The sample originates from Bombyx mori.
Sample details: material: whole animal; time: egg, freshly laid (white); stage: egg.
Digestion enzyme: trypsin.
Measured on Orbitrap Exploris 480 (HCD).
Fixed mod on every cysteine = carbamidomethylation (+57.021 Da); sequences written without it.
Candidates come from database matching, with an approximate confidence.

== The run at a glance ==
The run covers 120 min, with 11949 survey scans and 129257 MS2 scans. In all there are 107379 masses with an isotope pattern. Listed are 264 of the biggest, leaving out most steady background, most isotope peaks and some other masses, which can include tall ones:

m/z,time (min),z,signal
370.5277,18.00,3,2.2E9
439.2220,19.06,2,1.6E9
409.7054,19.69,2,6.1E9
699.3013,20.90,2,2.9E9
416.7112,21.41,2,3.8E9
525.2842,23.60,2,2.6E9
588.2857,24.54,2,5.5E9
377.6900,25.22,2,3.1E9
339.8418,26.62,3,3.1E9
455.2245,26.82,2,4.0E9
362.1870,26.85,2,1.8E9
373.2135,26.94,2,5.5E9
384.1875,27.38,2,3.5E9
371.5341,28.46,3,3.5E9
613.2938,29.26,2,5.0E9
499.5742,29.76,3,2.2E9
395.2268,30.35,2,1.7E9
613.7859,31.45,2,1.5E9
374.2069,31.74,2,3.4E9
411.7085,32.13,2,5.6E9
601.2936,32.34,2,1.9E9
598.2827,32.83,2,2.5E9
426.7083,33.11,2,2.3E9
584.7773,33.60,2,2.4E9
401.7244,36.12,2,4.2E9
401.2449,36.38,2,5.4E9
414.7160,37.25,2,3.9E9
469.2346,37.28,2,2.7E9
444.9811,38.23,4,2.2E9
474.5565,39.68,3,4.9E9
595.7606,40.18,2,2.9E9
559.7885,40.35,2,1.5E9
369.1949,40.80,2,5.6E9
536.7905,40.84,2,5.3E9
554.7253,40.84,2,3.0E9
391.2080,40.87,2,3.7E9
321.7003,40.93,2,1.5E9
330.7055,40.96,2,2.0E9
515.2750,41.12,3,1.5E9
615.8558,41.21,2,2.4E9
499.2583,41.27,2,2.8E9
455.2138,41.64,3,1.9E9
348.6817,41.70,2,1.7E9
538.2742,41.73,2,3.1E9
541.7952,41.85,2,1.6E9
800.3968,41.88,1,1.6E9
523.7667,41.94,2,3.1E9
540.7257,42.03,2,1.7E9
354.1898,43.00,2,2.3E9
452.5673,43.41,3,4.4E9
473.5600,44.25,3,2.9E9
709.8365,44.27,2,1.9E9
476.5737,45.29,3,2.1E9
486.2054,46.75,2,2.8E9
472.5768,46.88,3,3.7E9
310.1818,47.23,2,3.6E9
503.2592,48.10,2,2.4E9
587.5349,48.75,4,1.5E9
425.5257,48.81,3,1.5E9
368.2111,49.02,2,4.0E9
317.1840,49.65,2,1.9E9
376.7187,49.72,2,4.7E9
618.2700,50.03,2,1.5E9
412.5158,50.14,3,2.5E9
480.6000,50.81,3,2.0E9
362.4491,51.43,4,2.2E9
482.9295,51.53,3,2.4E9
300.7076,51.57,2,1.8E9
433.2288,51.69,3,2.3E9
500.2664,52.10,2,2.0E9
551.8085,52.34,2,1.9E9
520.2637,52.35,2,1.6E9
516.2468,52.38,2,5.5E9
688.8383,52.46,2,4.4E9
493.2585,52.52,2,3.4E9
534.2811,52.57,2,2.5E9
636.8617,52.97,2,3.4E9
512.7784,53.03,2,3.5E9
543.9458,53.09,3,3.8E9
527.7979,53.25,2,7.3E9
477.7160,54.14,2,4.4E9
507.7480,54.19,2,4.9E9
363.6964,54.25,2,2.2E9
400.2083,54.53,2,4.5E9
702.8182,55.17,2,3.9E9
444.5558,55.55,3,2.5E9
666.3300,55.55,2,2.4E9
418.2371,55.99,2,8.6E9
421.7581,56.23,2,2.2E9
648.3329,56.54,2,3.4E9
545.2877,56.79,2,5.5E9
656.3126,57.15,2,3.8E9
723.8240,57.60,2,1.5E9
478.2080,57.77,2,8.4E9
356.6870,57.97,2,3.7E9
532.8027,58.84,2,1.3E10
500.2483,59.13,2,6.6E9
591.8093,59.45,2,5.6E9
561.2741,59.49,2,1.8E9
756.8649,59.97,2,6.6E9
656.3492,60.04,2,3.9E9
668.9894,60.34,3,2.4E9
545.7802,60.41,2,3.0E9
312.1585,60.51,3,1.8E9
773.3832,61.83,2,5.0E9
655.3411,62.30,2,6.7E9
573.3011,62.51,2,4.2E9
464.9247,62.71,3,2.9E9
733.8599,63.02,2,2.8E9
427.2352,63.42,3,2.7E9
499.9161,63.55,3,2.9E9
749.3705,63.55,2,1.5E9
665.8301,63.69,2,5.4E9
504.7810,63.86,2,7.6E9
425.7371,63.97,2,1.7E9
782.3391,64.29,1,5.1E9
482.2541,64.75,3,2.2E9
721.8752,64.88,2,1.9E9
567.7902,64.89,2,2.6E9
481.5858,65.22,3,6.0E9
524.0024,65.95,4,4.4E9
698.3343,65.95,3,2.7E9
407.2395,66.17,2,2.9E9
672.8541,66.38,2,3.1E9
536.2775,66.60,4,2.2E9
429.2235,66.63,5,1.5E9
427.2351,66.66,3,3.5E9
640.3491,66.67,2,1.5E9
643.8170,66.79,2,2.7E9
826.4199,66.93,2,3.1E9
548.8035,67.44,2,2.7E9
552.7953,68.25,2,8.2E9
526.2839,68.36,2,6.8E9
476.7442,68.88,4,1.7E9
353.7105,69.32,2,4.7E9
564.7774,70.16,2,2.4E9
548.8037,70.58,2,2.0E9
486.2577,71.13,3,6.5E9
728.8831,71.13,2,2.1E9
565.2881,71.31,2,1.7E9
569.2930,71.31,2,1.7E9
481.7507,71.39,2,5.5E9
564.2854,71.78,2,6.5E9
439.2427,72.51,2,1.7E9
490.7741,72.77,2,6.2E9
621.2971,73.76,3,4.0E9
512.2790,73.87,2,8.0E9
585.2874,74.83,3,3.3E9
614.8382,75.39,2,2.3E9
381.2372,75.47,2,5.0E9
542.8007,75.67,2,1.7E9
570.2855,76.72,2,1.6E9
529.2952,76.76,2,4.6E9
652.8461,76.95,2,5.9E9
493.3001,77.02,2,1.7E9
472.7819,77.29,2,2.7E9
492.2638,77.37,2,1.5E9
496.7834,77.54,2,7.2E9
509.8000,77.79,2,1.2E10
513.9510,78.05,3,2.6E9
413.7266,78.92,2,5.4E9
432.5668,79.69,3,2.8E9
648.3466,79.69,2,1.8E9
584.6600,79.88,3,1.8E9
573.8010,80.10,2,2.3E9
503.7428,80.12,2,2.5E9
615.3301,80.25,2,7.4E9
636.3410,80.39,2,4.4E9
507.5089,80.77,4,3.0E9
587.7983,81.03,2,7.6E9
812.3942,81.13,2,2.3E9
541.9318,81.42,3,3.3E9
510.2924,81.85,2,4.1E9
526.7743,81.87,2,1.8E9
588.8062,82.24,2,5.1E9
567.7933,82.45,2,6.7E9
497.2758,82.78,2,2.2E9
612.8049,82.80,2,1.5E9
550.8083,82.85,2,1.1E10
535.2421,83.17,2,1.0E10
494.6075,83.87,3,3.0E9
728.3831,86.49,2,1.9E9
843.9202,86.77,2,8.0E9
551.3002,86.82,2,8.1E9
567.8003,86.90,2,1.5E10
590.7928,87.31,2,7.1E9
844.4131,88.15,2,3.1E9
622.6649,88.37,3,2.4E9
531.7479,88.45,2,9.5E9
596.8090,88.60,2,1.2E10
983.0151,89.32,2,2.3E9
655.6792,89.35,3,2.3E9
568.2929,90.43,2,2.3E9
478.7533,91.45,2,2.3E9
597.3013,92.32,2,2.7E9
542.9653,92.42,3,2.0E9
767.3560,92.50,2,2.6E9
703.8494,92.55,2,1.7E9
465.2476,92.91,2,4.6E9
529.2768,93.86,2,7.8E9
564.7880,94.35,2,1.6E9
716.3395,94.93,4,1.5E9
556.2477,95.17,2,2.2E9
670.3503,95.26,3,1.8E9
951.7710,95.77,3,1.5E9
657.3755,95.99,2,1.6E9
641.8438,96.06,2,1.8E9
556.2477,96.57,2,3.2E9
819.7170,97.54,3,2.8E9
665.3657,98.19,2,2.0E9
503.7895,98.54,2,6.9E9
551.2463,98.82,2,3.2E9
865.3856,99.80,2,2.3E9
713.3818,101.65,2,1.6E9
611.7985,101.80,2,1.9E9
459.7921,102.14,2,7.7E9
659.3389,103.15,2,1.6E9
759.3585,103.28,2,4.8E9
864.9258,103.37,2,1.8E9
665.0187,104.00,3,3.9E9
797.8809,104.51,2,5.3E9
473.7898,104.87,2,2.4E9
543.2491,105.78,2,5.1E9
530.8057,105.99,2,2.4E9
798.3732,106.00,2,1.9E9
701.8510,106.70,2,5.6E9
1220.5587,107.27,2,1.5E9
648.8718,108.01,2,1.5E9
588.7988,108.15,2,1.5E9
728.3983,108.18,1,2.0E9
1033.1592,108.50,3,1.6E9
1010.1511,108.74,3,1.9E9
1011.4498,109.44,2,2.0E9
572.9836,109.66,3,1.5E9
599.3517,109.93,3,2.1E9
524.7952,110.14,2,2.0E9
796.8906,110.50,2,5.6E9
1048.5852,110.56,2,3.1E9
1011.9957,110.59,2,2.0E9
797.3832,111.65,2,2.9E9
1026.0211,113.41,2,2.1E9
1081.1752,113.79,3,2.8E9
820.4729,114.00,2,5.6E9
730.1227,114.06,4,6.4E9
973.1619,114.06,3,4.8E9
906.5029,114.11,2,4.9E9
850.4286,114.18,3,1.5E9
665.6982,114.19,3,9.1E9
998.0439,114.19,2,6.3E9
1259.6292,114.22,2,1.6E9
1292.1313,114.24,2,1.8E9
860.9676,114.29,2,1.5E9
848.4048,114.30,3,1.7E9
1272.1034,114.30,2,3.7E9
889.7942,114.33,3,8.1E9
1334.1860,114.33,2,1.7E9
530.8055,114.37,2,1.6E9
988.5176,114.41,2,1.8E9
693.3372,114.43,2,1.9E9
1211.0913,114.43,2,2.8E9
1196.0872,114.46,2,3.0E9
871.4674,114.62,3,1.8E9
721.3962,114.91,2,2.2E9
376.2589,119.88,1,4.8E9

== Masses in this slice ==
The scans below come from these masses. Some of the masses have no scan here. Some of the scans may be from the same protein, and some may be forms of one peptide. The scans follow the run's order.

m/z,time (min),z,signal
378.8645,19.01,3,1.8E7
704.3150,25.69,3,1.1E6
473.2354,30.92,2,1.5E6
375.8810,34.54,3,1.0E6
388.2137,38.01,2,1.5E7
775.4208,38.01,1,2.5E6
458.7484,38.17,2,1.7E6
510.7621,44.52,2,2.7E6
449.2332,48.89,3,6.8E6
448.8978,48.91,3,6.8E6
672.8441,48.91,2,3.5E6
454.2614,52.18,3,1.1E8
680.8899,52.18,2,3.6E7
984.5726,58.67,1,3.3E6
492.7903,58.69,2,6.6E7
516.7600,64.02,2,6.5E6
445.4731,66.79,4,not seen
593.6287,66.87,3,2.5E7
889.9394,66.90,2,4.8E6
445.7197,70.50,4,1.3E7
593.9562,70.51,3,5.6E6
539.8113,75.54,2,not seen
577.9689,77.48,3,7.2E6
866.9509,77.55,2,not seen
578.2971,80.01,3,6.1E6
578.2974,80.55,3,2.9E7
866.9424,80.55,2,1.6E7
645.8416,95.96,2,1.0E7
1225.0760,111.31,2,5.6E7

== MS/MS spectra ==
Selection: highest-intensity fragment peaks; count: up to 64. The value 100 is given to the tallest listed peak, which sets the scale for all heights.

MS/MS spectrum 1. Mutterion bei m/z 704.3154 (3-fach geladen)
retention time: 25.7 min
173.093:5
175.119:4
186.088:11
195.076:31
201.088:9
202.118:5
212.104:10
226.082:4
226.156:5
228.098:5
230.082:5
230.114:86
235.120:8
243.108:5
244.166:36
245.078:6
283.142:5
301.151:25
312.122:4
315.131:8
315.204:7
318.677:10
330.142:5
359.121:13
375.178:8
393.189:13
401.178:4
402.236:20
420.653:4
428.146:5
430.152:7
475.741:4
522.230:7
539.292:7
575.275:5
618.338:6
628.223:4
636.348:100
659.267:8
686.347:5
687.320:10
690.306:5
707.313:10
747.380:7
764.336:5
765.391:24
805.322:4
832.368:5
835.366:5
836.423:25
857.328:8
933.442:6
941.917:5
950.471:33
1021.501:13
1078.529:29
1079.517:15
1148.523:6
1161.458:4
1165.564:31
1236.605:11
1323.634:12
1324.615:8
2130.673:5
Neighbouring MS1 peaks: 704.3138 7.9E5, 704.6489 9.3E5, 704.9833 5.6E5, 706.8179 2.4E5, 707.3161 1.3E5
Rank 1: TQAENDESASGANAEPHSAPK [99%]
From: PCI domain-containing protein (101746178, A0A8R1WFJ0)
Peak assignments: 244.166 -> y2 | 315.204 -> y3 | 402.236 -> y4 | 539.292 -> y5 | 636.348 -> y6 | 318.677 -> y6^2+ | 765.391 -> y7 | 836.423 -> y8 | 950.471 -> y9 | 475.741 -> y9^2+ | 1021.501 -> y10 | 1078.529 -> y11 | 1165.564 -> y12 | 1236.605 -> y13 | 1323.634 -> y14 | 230.114 -> b2 | 301.151 -> b3 | 659.267 -> b6 | 1161.458 -> b12 | 226.156 -> y2-H2O | 618.338 -> y6-H2O | 747.380 -> y7-H2O | 933.442 -> y9-NH3 | 1148.523 -> y12-NH3 | 832.368 -> y17-H2O^2+ | 212.104 -> b2-H2O | 283.142 -> b3-H2O | 857.328 -> b8-H2O | 202.118 -> a2 | 173.093 -> internal-AE-CO | 186.088 -> internal-AN | 201.088 -> internal-AE | 235.120 -> internal-PH | 243.108 -> internal-GAN | 245.078 -> internal-DE | 315.131 -> internal-AEN | 330.142 -> internal-SGAN | 359.121 -> internal-END | 393.189 -> internal-PHSA

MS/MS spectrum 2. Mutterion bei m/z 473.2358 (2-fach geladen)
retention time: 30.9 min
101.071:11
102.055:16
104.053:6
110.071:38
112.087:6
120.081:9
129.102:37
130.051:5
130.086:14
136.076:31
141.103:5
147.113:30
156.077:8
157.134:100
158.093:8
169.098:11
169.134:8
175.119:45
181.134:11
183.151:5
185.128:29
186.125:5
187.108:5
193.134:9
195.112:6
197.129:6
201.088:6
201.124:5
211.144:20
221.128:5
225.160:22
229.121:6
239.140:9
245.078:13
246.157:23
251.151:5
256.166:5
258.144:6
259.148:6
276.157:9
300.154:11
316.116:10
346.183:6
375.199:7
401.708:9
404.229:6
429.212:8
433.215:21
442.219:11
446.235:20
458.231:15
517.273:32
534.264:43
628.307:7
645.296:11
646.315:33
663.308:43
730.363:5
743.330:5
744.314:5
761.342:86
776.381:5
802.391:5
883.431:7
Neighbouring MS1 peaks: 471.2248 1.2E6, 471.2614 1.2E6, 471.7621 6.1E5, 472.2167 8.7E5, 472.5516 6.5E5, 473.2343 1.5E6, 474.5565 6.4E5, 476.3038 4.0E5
Rank 1: ALDEAAEAR [99%]
From: RNA-binding protein 25 (A0A8R2RAE7)
Peak assignments: 175.119 -> y1 | 246.157 -> y2 | 375.199 -> y3 | 446.235 -> y4 | 517.273 -> y5 | 646.315 -> y6 | 761.342 -> y7 | 185.128 -> b2 | 300.154 -> b3 | 158.093 -> y1-NH3 | 429.212 -> y4-NH3 | 628.307 -> y6-H2O | 743.330 -> y7-H2O | 744.314 -> y7-NH3 | 157.134 -> a2 | 201.088 -> internal-EA | 201.124 -> internal-LD-CO | 229.121 -> internal-LD | 245.078 -> internal-DE | 316.116 -> internal-DEA | 102.055 -> immonium E | 112.087 -> immonium R-NH3

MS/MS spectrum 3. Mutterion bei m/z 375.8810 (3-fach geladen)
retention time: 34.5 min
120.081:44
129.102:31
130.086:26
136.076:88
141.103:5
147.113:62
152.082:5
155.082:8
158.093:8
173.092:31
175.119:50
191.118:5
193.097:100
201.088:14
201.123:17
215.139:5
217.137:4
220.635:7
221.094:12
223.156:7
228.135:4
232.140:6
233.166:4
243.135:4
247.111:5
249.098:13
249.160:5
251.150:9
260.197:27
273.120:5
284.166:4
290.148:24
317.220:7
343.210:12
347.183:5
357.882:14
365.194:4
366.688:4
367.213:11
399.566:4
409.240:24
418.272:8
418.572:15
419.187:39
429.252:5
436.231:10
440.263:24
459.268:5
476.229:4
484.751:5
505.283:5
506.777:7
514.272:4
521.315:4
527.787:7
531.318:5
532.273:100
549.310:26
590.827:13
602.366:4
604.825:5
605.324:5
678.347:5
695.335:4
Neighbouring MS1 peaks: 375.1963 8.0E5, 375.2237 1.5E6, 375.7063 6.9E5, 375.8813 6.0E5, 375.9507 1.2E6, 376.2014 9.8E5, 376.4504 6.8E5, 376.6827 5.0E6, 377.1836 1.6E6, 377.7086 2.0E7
Rank 1: HLNALHPPAR [99%]
From: Signal recognition particle receptor alpha subunit (778512, Q0N2R5)
Peak assignments: 175.119 -> y1 | 343.210 -> y3 | 440.263 -> y4 | 220.635 -> y4^2+ | 251.150 -> b2 | 365.194 -> b3 | 436.231 -> b4 | 549.310 -> b5 | 158.093 -> y1-NH3 | 347.183 -> b3-H2O | 223.156 -> a2

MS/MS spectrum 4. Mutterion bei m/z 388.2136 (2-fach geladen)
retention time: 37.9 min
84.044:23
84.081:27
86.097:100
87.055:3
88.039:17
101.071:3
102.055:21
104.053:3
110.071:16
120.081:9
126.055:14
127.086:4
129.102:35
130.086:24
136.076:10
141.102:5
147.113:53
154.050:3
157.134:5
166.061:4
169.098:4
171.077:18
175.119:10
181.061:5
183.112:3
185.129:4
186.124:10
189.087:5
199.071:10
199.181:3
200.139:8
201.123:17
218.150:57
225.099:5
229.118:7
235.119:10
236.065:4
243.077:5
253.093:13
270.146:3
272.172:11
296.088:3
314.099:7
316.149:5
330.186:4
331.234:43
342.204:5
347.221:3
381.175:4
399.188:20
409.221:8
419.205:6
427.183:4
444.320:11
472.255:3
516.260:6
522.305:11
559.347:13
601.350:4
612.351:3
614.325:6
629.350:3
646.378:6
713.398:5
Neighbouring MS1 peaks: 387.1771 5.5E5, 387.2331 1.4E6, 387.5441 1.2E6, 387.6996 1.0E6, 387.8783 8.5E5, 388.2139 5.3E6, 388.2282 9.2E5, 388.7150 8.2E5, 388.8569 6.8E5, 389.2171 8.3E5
Rank 1: ESDILAK [99%]
From: 10 kDa heat shock protein, mitochondrial (A0A8R2ARM1)
Peak assignments: 147.113 -> y1 | 218.150 -> y2 | 331.234 -> y3 | 444.320 -> y4 | 559.347 -> y5 | 646.378 -> y6 | 129.102 -> y1-H2O | 130.086 -> y1-NH3 | 200.139 -> y2-H2O | 201.123 -> y2-NH3 | 629.350 -> y6-NH3 | 199.071 -> b2-H2O | 314.099 -> b3-H2O | 427.183 -> b4-H2O | 102.055 -> a1 | 189.087 -> a2 | 157.134 -> internal-LA-CO | 185.129 -> internal-LA | 229.118 -> internal-DI | 316.149 -> internal-SDI | 342.204 -> internal-DIL | 84.044 -> immonium E-H2O | 84.081 -> immonium K-NH3 | 86.097 -> immonium L/I | 88.039 -> immonium D

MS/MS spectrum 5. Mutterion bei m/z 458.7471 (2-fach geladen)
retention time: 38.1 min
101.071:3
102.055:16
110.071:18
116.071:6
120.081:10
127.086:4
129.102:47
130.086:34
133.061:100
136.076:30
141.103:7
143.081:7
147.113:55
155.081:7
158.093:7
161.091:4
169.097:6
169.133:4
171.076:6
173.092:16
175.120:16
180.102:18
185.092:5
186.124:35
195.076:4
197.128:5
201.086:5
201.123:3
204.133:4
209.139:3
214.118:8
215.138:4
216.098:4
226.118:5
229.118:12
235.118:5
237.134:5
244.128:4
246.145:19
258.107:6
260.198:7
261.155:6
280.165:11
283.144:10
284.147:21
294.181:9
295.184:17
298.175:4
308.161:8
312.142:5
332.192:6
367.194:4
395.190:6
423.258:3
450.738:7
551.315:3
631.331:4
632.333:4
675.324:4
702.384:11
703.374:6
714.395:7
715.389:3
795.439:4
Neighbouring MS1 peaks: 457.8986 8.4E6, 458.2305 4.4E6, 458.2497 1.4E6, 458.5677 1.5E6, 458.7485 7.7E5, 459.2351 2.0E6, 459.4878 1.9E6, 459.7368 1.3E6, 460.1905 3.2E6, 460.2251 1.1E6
Rank 1: NVAADIANK via the M+1 peak [80%] / other [20%]
From: Signal recognition particle receptor alpha subunit (778512, Q0N2R5), if the peptide is right
Peak assignments: 147.113 -> y1 | 261.155 -> y2 | 332.192 -> y3 | 631.331 -> y6 | 702.384 -> y7 | 214.118 -> b2 | 129.102 -> y1-H2O | 130.086 -> y1-NH3 | 244.128 -> y2-NH3 | 186.124 -> a2 | 258.107 -> internal-AAD | 632.333 -> y6 isotope

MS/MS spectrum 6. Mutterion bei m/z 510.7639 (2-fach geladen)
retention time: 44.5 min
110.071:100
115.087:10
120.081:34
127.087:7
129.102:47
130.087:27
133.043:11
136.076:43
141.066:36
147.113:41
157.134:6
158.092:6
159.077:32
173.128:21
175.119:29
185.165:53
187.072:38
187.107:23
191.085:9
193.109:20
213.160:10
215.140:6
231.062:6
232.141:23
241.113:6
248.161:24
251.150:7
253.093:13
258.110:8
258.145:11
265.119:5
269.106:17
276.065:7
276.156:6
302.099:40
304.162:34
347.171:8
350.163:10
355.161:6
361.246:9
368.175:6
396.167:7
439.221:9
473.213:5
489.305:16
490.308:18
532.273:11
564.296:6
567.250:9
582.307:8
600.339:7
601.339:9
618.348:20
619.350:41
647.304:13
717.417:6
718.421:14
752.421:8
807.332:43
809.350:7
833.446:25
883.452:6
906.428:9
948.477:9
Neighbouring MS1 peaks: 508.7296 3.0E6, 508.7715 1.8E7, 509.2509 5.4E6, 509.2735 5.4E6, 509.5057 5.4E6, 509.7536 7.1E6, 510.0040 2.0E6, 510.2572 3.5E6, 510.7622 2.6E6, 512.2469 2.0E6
Rank 1: HMVTLYEK [99%]
From: Signal recognition particle receptor alpha subunit (778512, Q0N2R5)
Peak assignments: 147.113 -> y1 | 276.156 -> y2 | 439.221 -> y3 | 752.421 -> y6 | 883.452 -> y7 | 269.106 -> b2 | 368.175 -> b3 | 582.307 -> b5 | 129.102 -> y1-H2O | 130.087 -> y1-NH3 | 258.145 -> y2-H2O | 350.163 -> b3-H2O | 564.296 -> b5-H2O | 241.113 -> a2 | 110.071 -> immonium H | 136.076 -> immonium Y

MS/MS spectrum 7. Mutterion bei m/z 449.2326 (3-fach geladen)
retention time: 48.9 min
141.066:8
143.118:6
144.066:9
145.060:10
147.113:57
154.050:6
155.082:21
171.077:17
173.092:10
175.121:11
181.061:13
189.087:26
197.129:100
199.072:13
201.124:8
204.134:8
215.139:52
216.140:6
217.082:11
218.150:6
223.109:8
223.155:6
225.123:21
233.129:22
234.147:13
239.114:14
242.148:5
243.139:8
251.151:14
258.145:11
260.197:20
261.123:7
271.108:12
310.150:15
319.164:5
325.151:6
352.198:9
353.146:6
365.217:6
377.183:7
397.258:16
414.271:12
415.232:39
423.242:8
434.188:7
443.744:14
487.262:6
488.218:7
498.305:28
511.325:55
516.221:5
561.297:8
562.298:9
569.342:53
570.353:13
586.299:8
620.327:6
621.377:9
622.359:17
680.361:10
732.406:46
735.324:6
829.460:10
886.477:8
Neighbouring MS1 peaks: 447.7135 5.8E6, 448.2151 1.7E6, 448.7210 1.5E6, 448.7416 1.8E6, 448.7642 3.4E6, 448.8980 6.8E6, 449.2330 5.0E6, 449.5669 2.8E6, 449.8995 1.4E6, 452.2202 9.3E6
Rank 1: ELESGPYATHLK via the M+1 peak [99%]
From: PCI domain-containing protein (101746178, A0A8R1WFJ0)
Peak assignments: 147.113 -> y1 | 260.197 -> y2 | 397.258 -> y3 | 498.305 -> y4 | 569.342 -> y5 | 732.406 -> y6 | 829.460 -> y7 | 415.232 -> y7^2+ | 886.477 -> y8 | 443.744 -> y8^2+ | 487.262 -> y9^2+ | 225.123 -> b2-H2O | 215.139 -> a2 | 310.150 -> internal-ATH | 352.198 -> internal-THL

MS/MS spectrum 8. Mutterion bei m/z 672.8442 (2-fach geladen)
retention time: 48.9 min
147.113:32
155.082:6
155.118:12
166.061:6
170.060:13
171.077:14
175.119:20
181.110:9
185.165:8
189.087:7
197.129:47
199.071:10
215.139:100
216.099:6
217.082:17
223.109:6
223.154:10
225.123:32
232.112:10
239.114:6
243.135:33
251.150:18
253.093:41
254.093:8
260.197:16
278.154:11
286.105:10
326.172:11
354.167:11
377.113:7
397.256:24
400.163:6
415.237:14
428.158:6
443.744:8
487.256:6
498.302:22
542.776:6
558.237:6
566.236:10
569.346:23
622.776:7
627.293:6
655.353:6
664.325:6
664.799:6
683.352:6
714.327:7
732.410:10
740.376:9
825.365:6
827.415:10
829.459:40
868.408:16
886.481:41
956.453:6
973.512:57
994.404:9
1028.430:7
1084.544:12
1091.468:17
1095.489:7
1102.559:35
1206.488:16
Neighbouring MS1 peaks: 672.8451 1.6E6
Rank 1: ELESGPYATHLK [99%]
From: PCI domain-containing protein (101746178, A0A8R1WFJ0)
Peak assignments: 147.113 -> y1 | 260.197 -> y2 | 397.256 -> y3 | 498.302 -> y4 | 569.346 -> y5 | 732.410 -> y6 | 829.459 -> y7 | 415.237 -> y7^2+ | 886.481 -> y8 | 443.744 -> y8^2+ | 973.512 -> y9 | 487.256 -> y9^2+ | 1102.559 -> y10 | 243.135 -> b2 | 1084.544 -> y10-H2O | 542.776 -> y10-H2O^2+ | 225.123 -> b2-H2O | 354.167 -> b3-H2O | 215.139 -> a2 | 664.325 -> prec-NH3^2+ | 155.082 -> internal-GP | 189.087 -> internal-ES-CO | 199.071 -> internal-ES-H2O | 217.082 -> internal-ES | 223.154 -> internal-HL-CO | 239.114 -> internal-TH | 251.150 -> internal-HL | 683.352 -> internal-PYATHL

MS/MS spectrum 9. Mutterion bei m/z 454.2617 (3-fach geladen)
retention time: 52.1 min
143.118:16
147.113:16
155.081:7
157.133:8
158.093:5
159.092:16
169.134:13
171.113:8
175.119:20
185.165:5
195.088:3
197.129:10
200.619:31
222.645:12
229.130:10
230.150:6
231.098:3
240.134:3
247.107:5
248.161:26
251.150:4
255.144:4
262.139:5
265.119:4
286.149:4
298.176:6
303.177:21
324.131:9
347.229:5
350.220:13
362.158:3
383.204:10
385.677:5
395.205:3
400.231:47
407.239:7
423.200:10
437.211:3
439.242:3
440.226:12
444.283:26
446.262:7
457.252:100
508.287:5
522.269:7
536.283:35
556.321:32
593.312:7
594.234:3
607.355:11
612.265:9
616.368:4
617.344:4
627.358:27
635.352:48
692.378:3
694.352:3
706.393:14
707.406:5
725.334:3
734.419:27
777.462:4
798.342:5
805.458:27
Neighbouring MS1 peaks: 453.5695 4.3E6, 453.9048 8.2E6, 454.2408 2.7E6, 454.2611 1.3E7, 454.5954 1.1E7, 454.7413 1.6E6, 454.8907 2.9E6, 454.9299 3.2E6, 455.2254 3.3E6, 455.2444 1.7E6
Rank 1: VLHGEVVAVGPGAR [99%]
From: 10 kDa heat shock protein, mitochondrial (A0A8R2ARM1)
Peak assignments: 175.119 -> y1 | 303.177 -> y3 | 400.231 -> y4 | 200.619 -> y4^2+ | 457.252 -> y5 | 229.130 -> y5^2+ | 556.321 -> y6 | 627.358 -> y7 | 350.220 -> b3 | 407.239 -> b4 | 536.283 -> b5 | 635.352 -> b6 | 734.419 -> b7 | 805.458 -> b8 | 158.093 -> y1-NH3 | 286.149 -> y3-NH3 | 383.204 -> y4-NH3 | 440.226 -> y5-NH3 | 617.344 -> b6-H2O | 185.165 -> a2 | 508.287 -> a5 | 607.355 -> a6 | 777.462 -> a8 | 143.118 -> internal-VA-CO | 155.081 -> internal-GP | 171.113 -> internal-VA | 195.088 -> internal-HG | 251.150 -> internal-LH | 324.131 -> internal-HGE | 423.200 -> internal-HGEV | 437.211 -> internal-LHGE

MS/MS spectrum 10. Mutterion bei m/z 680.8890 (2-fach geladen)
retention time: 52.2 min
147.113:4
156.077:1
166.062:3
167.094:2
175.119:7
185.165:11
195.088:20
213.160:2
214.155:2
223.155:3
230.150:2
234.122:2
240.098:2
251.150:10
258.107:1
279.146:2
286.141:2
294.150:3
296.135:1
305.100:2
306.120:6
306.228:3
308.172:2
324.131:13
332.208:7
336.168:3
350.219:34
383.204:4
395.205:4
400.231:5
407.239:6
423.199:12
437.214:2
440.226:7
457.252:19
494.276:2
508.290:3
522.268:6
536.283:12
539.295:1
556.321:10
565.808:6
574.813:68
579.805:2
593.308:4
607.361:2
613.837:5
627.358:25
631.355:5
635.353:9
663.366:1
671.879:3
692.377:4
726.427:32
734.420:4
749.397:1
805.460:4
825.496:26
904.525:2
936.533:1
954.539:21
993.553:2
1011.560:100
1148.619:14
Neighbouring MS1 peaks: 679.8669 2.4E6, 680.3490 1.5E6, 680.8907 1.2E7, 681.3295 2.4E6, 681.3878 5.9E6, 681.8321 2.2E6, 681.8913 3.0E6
The same neutral mass as scan 9, in a different charge state and at about the same time. Shared peaks include scan 9's b6, b7, b8, y1, y4, y5, y6 and y7.
Rank 1: VLHGEVVAVGPGAR [99%]
From: 10 kDa heat shock protein, mitochondrial (A0A8R2ARM1)
Peak assignments: 175.119 -> y1 | 400.231 -> y4 | 457.252 -> y5 | 556.321 -> y6 | 627.358 -> y7 | 726.427 -> y8 | 825.496 -> y9 | 954.539 -> y10 | 1011.560 -> y11 | 1148.619 -> y12 | 574.813 -> y12^2+ | 631.355 -> y13^2+ | 213.160 -> b2 | 350.219 -> b3 | 407.239 -> b4 | 536.283 -> b5 | 635.353 -> b6 | 734.420 -> b7 | 805.460 -> b8 | 904.525 -> b9 | 383.204 -> y4-NH3 | 440.226 -> y5-NH3 | 539.295 -> y6-NH3 | 936.533 -> y10-H2O | 993.553 -> y11-H2O | 565.808 -> y12-H2O^2+ | 332.208 -> b3-H2O | 185.165 -> a2 | 508.290 -> a5 | 607.361 -> a6 | 671.879 -> prec-H2O^2+ | 167.094 -> internal-HG-CO | 195.088 -> internal-HG | 223.155 -> internal-LH-CO | 251.150 -> internal-LH | 286.141 -> internal-GEV | 306.120 -> internal-HGE-H2O | 308.172 -> internal-LHG | 324.131 -> internal-HGE | 423.199 -> internal-HGEV | 437.214 -> internal-LHGE

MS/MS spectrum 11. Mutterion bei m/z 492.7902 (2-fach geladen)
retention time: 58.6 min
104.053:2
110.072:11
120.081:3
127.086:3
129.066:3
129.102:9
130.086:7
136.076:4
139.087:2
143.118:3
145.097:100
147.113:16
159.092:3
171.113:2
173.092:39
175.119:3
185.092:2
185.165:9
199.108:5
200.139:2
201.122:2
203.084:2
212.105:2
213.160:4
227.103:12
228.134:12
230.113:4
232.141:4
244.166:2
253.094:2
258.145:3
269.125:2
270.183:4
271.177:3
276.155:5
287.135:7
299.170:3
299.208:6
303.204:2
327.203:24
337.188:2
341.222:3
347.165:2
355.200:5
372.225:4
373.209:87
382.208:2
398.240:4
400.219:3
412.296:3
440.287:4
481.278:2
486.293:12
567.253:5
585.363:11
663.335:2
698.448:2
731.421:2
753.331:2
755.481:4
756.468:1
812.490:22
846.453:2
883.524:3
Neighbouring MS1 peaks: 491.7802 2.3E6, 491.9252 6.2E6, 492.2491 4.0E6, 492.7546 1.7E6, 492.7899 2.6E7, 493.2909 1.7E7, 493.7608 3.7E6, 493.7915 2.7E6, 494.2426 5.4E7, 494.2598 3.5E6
Rank 1: TAGGIVIPEK [99%]
From: 10 kDa heat shock protein, mitochondrial (A0A8R2ARM1)
Peak assignments: 147.113 -> y1 | 276.155 -> y2 | 373.209 -> y3 | 486.293 -> y4 | 585.363 -> y5 | 698.448 -> y6 | 812.490 -> y8 | 883.524 -> y9 | 173.092 -> b2 | 230.113 -> b3 | 287.135 -> b4 | 400.219 -> b5 | 129.102 -> y1-H2O | 130.086 -> y1-NH3 | 258.145 -> y2-H2O | 355.200 -> y3-H2O | 398.240 -> y8-NH3^2+ | 212.105 -> b3-H2O | 269.125 -> b4-H2O | 382.208 -> b5-H2O | 481.278 -> b6-H2O | 145.097 -> a2 | 372.225 -> a5 | 129.066 -> internal-AG | 143.118 -> internal-GI-CO | 171.113 -> internal-GI | 185.165 -> internal-IV-CO | 199.108 -> internal-PE-CO | 213.160 -> internal-IV | 227.103 -> internal-PE | 228.134 -> internal-GGI | 270.183 -> internal-GIV | 299.170 -> internal-AGGI | 327.203 -> internal-GGIV

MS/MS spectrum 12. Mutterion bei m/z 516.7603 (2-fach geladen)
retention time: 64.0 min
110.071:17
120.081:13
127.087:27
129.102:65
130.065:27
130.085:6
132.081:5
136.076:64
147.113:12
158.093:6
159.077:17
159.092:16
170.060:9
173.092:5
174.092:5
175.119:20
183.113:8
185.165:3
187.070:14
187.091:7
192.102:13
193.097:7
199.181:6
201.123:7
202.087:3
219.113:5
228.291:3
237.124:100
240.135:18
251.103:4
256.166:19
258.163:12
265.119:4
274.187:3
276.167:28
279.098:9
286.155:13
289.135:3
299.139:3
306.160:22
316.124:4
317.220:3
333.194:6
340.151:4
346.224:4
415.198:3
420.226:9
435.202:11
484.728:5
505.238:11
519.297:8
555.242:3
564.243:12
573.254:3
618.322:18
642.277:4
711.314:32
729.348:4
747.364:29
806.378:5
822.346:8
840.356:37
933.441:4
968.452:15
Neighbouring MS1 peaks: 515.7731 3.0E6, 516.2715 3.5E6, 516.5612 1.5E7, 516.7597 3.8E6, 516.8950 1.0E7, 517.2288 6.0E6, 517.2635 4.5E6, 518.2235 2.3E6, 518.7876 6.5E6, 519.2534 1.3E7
Rank 1: VWELGGDTR [99%]
From: Signal recognition particle receptor alpha subunit (778512, Q0N2R5)
Peak assignments: 175.119 -> y1 | 276.167 -> y2 | 505.238 -> y5 | 618.322 -> y6 | 747.364 -> y7 | 933.441 -> y8 | 286.155 -> b2 | 415.198 -> b3 | 158.093 -> y1-NH3 | 729.348 -> y7-H2O | 258.163 -> a2 | 159.092 -> immonium W
Likely also present: TYDAEKEFEEMR, charge 3, m/z 516.56; its peaks: 265.119 -> b2 | 306.160 -> y2 | 435.202 -> y3 | 564.243 -> y4 | 711.314 -> y5 | 840.356 -> y6 | 968.452 -> y7

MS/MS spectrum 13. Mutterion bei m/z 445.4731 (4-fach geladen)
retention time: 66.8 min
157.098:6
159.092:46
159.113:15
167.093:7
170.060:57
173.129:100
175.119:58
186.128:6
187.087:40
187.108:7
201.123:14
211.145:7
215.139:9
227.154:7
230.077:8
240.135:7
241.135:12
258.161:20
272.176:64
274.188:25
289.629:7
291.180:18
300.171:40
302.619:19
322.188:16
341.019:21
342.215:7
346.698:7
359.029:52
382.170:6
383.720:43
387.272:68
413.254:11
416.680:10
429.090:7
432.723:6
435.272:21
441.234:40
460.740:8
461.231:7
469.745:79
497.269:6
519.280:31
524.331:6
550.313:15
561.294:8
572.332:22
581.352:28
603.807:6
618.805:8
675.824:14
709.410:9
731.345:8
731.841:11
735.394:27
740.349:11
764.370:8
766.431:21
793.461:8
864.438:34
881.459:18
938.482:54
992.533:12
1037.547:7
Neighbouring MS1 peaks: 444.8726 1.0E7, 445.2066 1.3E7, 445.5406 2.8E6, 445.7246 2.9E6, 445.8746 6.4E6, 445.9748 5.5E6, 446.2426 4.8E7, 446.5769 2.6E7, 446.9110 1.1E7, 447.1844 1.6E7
Rank 1: VSLENDEKEYHLFR [99%]
From: 10 kDa heat shock protein, mitochondrial (A0A8R2ARM1)
Peak assignments: 175.119 -> y1 | 322.188 -> y2 | 435.272 -> y3 | 572.332 -> y4 | 735.394 -> y5 | 864.438 -> y6 | 432.723 -> y6^2+ | 992.533 -> y7 | 561.294 -> y8^2+ | 618.805 -> y9^2+ | 675.824 -> y10^2+ | 740.349 -> y11^2+ | 187.108 -> b2 | 731.345 -> y11-H2O^2+ | 731.841 -> y11-NH3^2+ | 159.113 -> a2

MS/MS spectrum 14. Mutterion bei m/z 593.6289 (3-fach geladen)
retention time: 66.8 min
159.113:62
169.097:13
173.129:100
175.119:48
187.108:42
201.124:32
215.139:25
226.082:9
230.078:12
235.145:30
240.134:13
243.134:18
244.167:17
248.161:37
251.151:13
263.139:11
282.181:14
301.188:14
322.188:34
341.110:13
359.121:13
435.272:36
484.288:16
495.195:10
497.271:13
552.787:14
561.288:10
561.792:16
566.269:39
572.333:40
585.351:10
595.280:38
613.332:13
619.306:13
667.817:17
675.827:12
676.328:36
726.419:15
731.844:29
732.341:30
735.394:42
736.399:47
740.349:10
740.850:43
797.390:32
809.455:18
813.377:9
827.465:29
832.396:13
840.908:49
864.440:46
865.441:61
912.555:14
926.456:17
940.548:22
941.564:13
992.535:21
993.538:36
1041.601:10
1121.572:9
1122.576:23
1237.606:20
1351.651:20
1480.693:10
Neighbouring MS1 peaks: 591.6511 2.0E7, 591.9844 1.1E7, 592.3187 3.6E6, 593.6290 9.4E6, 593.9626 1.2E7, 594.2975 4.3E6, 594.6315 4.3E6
Same neutral mass as scan 13, in a different charge state and at about the same time. Shared peaks include scan 13's y3, y4, y5, y6, y7, y8^2+, y10^2+ and y11^2+.
Rank 1: VSLENDEKEYHLFR [99%]
From: 10 kDa heat shock protein, mitochondrial (A0A8R2ARM1)
Peak assignments: 175.119 -> y1 | 322.188 -> y2 | 435.272 -> y3 | 572.333 -> y4 | 735.394 -> y5 | 864.440 -> y6 | 992.535 -> y7 | 1121.572 -> y8 | 561.288 -> y8^2+ | 675.827 -> y10^2+ | 740.349 -> y11^2+ | 187.108 -> b2 | 169.097 -> b2-H2O | 282.181 -> b3-H2O | 595.280 -> b10-H2O^2+ | 159.113 -> a2 | 341.110 -> internal-END-H2O | 359.121 -> internal-END
Likely also present: RVLDELTLTK, charge 2, m/z 594.35; its peaks: 248.161 -> y2 | 484.288 -> b4 | 613.332 -> b5 | 726.419 -> b6 | 827.465 -> b7 | 940.548 -> b8 | 1041.601 -> b9

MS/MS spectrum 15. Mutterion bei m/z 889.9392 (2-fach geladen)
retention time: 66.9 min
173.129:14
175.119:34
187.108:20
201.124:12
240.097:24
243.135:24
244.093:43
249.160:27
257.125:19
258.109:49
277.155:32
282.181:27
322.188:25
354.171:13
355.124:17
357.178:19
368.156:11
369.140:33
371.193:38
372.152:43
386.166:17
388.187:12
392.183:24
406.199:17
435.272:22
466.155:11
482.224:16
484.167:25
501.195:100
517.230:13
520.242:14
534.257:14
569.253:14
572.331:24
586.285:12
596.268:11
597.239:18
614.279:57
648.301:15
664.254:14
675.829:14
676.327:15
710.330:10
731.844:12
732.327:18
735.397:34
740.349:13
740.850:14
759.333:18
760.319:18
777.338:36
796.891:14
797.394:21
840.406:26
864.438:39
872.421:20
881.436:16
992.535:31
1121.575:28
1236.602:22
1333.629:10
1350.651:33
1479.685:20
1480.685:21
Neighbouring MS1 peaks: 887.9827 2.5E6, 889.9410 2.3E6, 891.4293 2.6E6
Same neutral mass as scan 13, in a different charge state and at about the same time. The peaks in common include scan 13's y2, y3, y4, y5, y6, y7, y10^2+ and y11^2+.
Rank 1: VSLENDEKEYHLFR [99%]
From: 10 kDa heat shock protein, mitochondrial (A0A8R2ARM1)
Peak assignments: 175.119 -> y1 | 322.188 -> y2 | 435.272 -> y3 | 572.331 -> y4 | 735.397 -> y5 | 864.438 -> y6 | 992.535 -> y7 | 1121.575 -> y8 | 1236.602 -> y9 | 1350.651 -> y10 | 675.829 -> y10^2+ | 1479.685 -> y11 | 740.349 -> y11^2+ | 796.891 -> y12^2+ | 840.406 -> y13^2+ | 187.108 -> b2 | 1333.629 -> y10-NH3 | 282.181 -> b3-H2O | 357.178 -> internal-LEN | 676.327 -> y10^2+ isotope | 740.850 -> y11^2+ isotope | 797.394 -> y12^2+ isotope | 1480.685 -> y11 isotope

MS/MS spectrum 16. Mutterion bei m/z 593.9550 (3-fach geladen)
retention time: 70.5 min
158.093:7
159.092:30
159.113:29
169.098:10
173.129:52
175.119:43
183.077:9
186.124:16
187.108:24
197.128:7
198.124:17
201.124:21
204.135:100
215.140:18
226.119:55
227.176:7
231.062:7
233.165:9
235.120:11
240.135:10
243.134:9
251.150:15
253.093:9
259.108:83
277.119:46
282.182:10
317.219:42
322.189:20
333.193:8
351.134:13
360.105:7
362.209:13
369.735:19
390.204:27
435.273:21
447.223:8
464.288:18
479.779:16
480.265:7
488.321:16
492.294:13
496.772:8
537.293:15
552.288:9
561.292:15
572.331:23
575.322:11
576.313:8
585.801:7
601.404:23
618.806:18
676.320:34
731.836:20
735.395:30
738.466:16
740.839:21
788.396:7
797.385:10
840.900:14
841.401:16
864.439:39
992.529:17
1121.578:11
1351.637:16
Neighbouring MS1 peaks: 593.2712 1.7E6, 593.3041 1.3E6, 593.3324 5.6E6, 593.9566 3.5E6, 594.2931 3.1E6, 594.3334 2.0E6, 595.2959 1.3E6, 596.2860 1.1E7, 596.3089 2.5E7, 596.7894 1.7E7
Relative to scan 14, the neutral mass is about 0.98 Da heavier. Shared peaks include scan 14's y2, y3, y4, y5, y6, y7, y8 and y8^2+. Moved by the same mass, divided by the ion's charge: scan 14's y10^2+ to 676.320, y11^2+ to 740.839.
Rank 1: VSLEN(+0.98)DEKEYHLFR [99%]
From: 10 kDa heat shock protein, mitochondrial (A0A8R2ARM1)
Peak assignments: 175.119 -> y1 | 322.189 -> y2 | 435.273 -> y3 | 572.331 -> y4 | 735.395 -> y5 | 864.439 -> y6 | 992.529 -> y7 | 496.772 -> y7^2+ | 1121.578 -> y8 | 561.292 -> y8^2+ | 618.806 -> y9^2+ | 1351.637 -> y10 | 676.320 -> y10^2+ | 740.839 -> y11^2+ | 797.385 -> y12^2+ | 840.900 -> y13^2+ | 187.108 -> b2 | 158.093 -> y1-NH3 | 552.288 -> y8-H2O^2+ | 731.836 -> y11-H2O^2+ | 169.098 -> b2-H2O | 282.182 -> b3-H2O | 159.113 -> a2 | 360.105 -> internal-EN(+0.98)D | 841.401 -> y13^2+ isotope

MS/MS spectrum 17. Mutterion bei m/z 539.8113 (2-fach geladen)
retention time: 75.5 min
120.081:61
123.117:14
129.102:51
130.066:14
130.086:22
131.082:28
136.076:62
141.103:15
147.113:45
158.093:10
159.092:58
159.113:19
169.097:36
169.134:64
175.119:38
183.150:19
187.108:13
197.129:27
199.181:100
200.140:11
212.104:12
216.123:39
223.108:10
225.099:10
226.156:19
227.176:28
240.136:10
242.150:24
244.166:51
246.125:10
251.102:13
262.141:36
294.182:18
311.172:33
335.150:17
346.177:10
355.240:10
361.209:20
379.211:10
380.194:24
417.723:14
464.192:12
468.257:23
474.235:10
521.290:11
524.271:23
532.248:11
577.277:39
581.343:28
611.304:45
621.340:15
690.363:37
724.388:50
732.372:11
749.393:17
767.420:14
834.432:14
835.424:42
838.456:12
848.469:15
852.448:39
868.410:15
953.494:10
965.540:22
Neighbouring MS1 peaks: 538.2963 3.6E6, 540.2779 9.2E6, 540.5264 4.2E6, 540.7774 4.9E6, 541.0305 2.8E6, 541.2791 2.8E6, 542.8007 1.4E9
Rank 1: ILQLSYVDK [99%]
From: Signal recognition particle receptor alpha subunit (778512, Q0N2R5)
Peak assignments: 147.113 -> y1 | 262.141 -> y2 | 361.209 -> y3 | 524.271 -> y4 | 611.304 -> y5 | 724.388 -> y6 | 852.448 -> y7 | 965.540 -> y8 | 227.176 -> b2 | 129.102 -> y1-H2O | 130.086 -> y1-NH3 | 834.432 -> y7-H2O | 835.424 -> y7-NH3 | 417.723 -> y7-H2O^2+ | 199.181 -> a2 | 136.076 -> immonium Y

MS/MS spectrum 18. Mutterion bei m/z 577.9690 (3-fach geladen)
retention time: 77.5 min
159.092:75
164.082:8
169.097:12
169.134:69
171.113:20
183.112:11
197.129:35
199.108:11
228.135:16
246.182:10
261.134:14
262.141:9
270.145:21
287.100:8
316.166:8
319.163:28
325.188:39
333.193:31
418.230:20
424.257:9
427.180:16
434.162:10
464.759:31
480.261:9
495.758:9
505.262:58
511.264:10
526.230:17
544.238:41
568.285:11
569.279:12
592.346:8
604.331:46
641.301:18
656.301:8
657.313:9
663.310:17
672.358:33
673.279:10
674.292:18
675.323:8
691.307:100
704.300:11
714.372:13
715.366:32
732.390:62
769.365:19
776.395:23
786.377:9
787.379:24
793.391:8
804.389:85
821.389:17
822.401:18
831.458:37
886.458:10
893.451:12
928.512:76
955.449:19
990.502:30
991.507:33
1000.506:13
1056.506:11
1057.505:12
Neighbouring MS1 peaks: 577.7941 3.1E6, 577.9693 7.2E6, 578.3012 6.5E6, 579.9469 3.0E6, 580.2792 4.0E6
Rank 1: KENGDFIPVQVSVGDK [99%]
From: 10 kDa heat shock protein, mitochondrial (A0A8R2ARM1)
Peak assignments: 262.141 -> y2 | 319.163 -> y3 | 418.230 -> y4 | 505.262 -> y5 | 604.331 -> y6 | 732.390 -> y7 | 831.458 -> y8 | 928.512 -> y9 | 464.759 -> y9^2+ | 544.238 -> b5 | 691.307 -> b6 | 804.389 -> b7 | 1000.506 -> b9 | 793.391 -> b15^2+ | 715.366 -> y7-NH3 | 526.230 -> b5-H2O | 786.377 -> b7-H2O | 663.310 -> a6 | 776.395 -> a7 | 169.134 -> internal-PV-CO | 197.129 -> internal-PV | 228.135 -> internal-VQ | 287.100 -> internal-NGD | 325.188 -> internal-PVQ | 424.257 -> internal-PVQV

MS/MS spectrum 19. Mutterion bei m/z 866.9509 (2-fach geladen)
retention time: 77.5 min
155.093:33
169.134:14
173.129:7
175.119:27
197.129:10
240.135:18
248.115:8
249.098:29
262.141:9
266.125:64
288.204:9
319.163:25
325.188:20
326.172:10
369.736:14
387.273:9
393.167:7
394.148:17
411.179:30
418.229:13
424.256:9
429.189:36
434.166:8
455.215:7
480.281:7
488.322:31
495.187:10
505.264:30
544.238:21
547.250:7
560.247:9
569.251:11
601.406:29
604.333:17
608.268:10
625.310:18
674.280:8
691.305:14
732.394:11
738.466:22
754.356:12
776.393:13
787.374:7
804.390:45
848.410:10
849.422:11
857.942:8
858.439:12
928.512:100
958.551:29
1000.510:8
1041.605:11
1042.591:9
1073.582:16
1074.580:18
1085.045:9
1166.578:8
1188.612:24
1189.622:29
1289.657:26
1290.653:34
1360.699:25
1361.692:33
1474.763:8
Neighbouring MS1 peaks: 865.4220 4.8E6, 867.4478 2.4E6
Rank 1: KENGDFIPVQVSVGDK via the M+1 peak [99%]
From: 10 kDa heat shock protein, mitochondrial (A0A8R2ARM1)
Peak assignments: 262.141 -> y2 | 319.163 -> y3 | 418.229 -> y4 | 505.264 -> y5 | 604.333 -> y6 | 732.394 -> y7 | 928.512 -> y9 | 1041.605 -> y10 | 1360.699 -> y13 | 1474.763 -> y14 | 544.238 -> b5 | 691.305 -> b6 | 804.390 -> b7 | 1000.510 -> b9 | 240.135 -> b2-H2O | 674.280 -> b6-NH3 | 787.374 -> b7-NH3 | 776.393 -> a7 | 857.942 -> prec-NH3^2+ | 325.188 -> internal-PVQ | 424.256 -> internal-PVQV | 434.166 -> internal-NGDF | 858.439 -> prec-NH3^2+ isotope | 1361.692 -> y13 isotope

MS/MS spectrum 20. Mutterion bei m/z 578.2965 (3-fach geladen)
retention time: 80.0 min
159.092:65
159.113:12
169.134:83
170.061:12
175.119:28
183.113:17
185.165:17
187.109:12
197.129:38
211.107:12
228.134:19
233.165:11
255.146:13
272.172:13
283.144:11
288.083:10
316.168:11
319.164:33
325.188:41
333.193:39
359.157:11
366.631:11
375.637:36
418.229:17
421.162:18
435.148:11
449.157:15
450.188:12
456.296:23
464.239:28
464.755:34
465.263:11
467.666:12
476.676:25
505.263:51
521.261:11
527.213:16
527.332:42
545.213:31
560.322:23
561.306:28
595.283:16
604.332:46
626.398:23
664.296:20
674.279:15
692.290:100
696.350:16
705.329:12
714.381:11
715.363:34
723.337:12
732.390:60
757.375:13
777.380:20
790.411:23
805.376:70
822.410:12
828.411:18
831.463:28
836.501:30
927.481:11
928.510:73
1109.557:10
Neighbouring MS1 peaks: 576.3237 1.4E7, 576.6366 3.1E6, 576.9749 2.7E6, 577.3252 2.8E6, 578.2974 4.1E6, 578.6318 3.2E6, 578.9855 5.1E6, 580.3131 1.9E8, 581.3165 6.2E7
Relative to scan 18, this peptide measures about 0.98 Da heavier. Recurring here: that scan's y3, y4, y5, y6, y7, y8, y9 and y9^2+. Moved by the same mass: that scan's b5 to 545.213, b6 to 692.290, b7 to 805.376.
Rank 1: KEN(+0.98)GDFIPVQVSVGDK [85%] / other [15%]
From: 10 kDa heat shock protein, mitochondrial (A0A8R2ARM1)
Peak assignments: 319.164 -> y3 | 418.229 -> y4 | 505.263 -> y5 | 604.332 -> y6 | 732.390 -> y7 | 831.463 -> y8 | 928.510 -> y9 | 464.755 -> y9^2+ | 545.213 -> b5 | 692.290 -> b6 | 805.376 -> b7 | 714.381 -> y7-H2O | 715.363 -> y7-NH3 | 527.213 -> b5-H2O | 674.279 -> b6-H2O | 664.296 -> a6 | 777.380 -> a7 | 288.083 -> internal-N(+0.98)GD | 325.188 -> internal-PVQ | 359.157 -> internal-SVGD

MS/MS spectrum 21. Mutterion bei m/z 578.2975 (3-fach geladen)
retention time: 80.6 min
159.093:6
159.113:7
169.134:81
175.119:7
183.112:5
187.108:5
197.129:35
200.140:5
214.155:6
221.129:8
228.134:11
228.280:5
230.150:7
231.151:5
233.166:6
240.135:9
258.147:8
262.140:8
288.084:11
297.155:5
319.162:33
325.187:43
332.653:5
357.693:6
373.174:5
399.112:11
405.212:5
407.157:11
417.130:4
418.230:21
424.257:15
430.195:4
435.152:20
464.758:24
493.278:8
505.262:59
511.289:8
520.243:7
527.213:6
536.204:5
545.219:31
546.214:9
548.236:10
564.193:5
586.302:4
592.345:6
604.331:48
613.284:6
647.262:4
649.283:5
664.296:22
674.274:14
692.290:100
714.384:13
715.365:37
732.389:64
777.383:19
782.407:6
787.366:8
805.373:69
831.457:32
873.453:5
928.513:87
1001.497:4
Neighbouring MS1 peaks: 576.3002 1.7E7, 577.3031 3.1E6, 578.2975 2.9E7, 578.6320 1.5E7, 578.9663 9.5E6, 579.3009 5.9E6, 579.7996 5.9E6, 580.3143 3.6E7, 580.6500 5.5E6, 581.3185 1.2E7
The same precursor as scan 20. Shared peaks include scan 20's y3, y4, y5, y6, y7, y8, y9 and y9^2+.
Rank 1: KEN(+0.98)GDFIPVQVSVGDK [98%]
From: 10 kDa heat shock protein, mitochondrial (A0A8R2ARM1)
Peak assignments: 262.140 -> y2 | 319.162 -> y3 | 418.230 -> y4 | 505.262 -> y5 | 604.331 -> y6 | 732.389 -> y7 | 831.457 -> y8 | 928.513 -> y9 | 464.758 -> y9^2+ | 258.147 -> b2 | 373.174 -> b3 | 430.195 -> b4 | 545.219 -> b5 | 692.290 -> b6 | 805.373 -> b7 | 1001.497 -> b9 | 714.384 -> y7-H2O | 715.365 -> y7-NH3 | 357.693 -> y7-H2O^2+ | 240.135 -> b2-H2O | 527.213 -> b5-H2O | 674.274 -> b6-H2O | 787.366 -> b7-H2O | 230.150 -> a2 | 664.296 -> a6 | 777.383 -> a7 | 159.113 -> internal-VS-CO | 169.134 -> internal-PV-CO | 187.108 -> internal-VS | 197.129 -> internal-PV | 200.140 -> internal-VQ-CO | 228.134 -> internal-VQ | 288.084 -> internal-N(+0.98)GD | 325.187 -> internal-PVQ | 424.257 -> internal-PVQV | 435.152 -> internal-N(+0.98)GDF | 511.289 -> internal-PVQVS

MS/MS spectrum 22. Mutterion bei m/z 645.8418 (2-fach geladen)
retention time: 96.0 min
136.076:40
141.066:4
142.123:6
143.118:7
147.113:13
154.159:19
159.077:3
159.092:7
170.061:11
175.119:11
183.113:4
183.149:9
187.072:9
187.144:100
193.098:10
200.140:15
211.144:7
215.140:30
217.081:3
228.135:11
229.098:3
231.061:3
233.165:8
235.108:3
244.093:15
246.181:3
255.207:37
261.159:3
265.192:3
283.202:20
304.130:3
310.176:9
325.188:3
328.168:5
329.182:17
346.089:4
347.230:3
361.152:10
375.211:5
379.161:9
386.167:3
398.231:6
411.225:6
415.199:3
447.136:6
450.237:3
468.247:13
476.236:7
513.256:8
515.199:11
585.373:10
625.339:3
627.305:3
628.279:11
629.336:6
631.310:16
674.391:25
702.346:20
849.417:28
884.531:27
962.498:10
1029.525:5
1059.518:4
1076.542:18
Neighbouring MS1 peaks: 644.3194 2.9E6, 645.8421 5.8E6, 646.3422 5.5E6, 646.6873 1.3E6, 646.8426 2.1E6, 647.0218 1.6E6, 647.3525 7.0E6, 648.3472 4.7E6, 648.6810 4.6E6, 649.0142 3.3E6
Rank 1: TLNLFAYGTYK [99%]
From: PCI domain-containing protein (101746178, A0A8R1WFJ0)
Peak assignments: 147.113 -> y1 | 310.176 -> y2 | 411.225 -> y3 | 468.247 -> y4 | 631.310 -> y5 | 702.346 -> y6 | 849.417 -> y7 | 962.498 -> y8 | 1076.542 -> y9 | 215.140 -> b2 | 329.182 -> b3 | 450.237 -> y4-H2O | 1059.518 -> y9-NH3 | 187.144 -> a2 | 141.066 -> internal-GT-H2O | 159.077 -> internal-GT | 200.140 -> internal-LN-CO | 228.135 -> internal-LN | 233.165 -> internal-LF-CO | 235.108 -> internal-AY | 261.159 -> internal-LF | 136.076 -> immonium Y

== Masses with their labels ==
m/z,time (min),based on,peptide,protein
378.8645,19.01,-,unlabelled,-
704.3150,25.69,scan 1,TQAENDESASGANAEPHSAPK,PCI domain-containing protein (A0A8R1WFJ0)
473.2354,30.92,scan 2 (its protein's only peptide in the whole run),ALDEAAEAR,RNA-binding protein 25 (A0A8R2RAE7) (rests on one peptide)
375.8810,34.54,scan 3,HLNALHPPAR,Signal recognition particle receptor alpha subunit (Q0N2R5)
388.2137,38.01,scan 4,ESDILAK,"10 kDa heat shock protein, mitochondrial (A0A8R2ARM1)"
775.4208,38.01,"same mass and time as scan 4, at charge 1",ESDILAK,"10 kDa heat shock protein, mitochondrial (A0A8R2ARM1)"
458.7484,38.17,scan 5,NVAADIANK via the M+1 peak (uncertain),"Signal recognition particle receptor alpha subunit (Q0N2R5), if the peptide is right"
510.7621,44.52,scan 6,HMVTLYEK,Signal recognition particle receptor alpha subunit (Q0N2R5)
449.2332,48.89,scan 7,ELESGPYATHLK via the M+1 peak,PCI domain-containing protein (A0A8R1WFJ0)
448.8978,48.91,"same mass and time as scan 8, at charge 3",ELESGPYATHLK,PCI domain-containing protein (A0A8R1WFJ0)
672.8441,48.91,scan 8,ELESGPYATHLK,PCI domain-containing protein (A0A8R1WFJ0)
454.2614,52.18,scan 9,VLHGEVVAVGPGAR,"10 kDa heat shock protein, mitochondrial (A0A8R2ARM1)"
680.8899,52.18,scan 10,VLHGEVVAVGPGAR,"10 kDa heat shock protein, mitochondrial (A0A8R2ARM1)"
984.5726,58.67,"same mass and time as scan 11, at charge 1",TAGGIVIPEK,"10 kDa heat shock protein, mitochondrial (A0A8R2ARM1)"
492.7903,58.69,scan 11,TAGGIVIPEK,"10 kDa heat shock protein, mitochondrial (A0A8R2ARM1)"
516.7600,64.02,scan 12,VWELGGDTR,Signal recognition particle receptor alpha subunit (Q0N2R5)
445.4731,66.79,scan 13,VSLENDEKEYHLFR,"10 kDa heat shock protein, mitochondrial (A0A8R2ARM1)"
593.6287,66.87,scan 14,VSLENDEKEYHLFR,"10 kDa heat shock protein, mitochondrial (A0A8R2ARM1)"
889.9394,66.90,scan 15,VSLENDEKEYHLFR,"10 kDa heat shock protein, mitochondrial (A0A8R2ARM1)"
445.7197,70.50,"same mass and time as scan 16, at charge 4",VSLEN(+0.98)DEKEYHLFR,"10 kDa heat shock protein, mitochondrial (A0A8R2ARM1)"
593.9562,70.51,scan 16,VSLEN(+0.98)DEKEYHLFR,"10 kDa heat shock protein, mitochondrial (A0A8R2ARM1)"
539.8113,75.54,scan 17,ILQLSYVDK,Signal recognition particle receptor alpha subunit (Q0N2R5)
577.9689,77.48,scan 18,KENGDFIPVQVSVGDK,"10 kDa heat shock protein, mitochondrial (A0A8R2ARM1)"
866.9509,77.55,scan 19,KENGDFIPVQVSVGDK via the M+1 peak,"10 kDa heat shock protein, mitochondrial (A0A8R2ARM1)"
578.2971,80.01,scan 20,KEN(+0.98)GDFIPVQVSVGDK,"10 kDa heat shock protein, mitochondrial (A0A8R2ARM1)"
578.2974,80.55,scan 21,KEN(+0.98)GDFIPVQVSVGDK,"10 kDa heat shock protein, mitochondrial (A0A8R2ARM1)"
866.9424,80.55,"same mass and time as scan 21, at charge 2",KEN(+0.98)GDFIPVQVSVGDK,"10 kDa heat shock protein, mitochondrial (A0A8R2ARM1)"
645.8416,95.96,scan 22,TLNLFAYGTYK,PCI domain-containing protein (A0A8R1WFJ0)
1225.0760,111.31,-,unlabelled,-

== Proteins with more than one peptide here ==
- Scans 1, 7, 8 and 22: 3 peptides of PCI domain-containing protein (101746178, A0A8R1WFJ0). These scans cover residues 65-87 and 233-253 of its 273 residues.
- Scans 3, 6, 12 and 17: 4 peptides of Signal recognition particle receptor alpha subunit (778512, Q0N2R5). These scans cover residues 73-81, 224-232, 444-453 and 458-465 of its 610 residues. Scan 5 may belong here too.
- Scans 4, 9, 10, 11, 13, 14, 15, 16, 18, 19, 20 and 21: 5 peptides of 10 kDa heat shock protein, mitochondrial (A0A8R2ARM1). These scans cover residues 26-35, 40-69 and 80-100 of its 103 residues.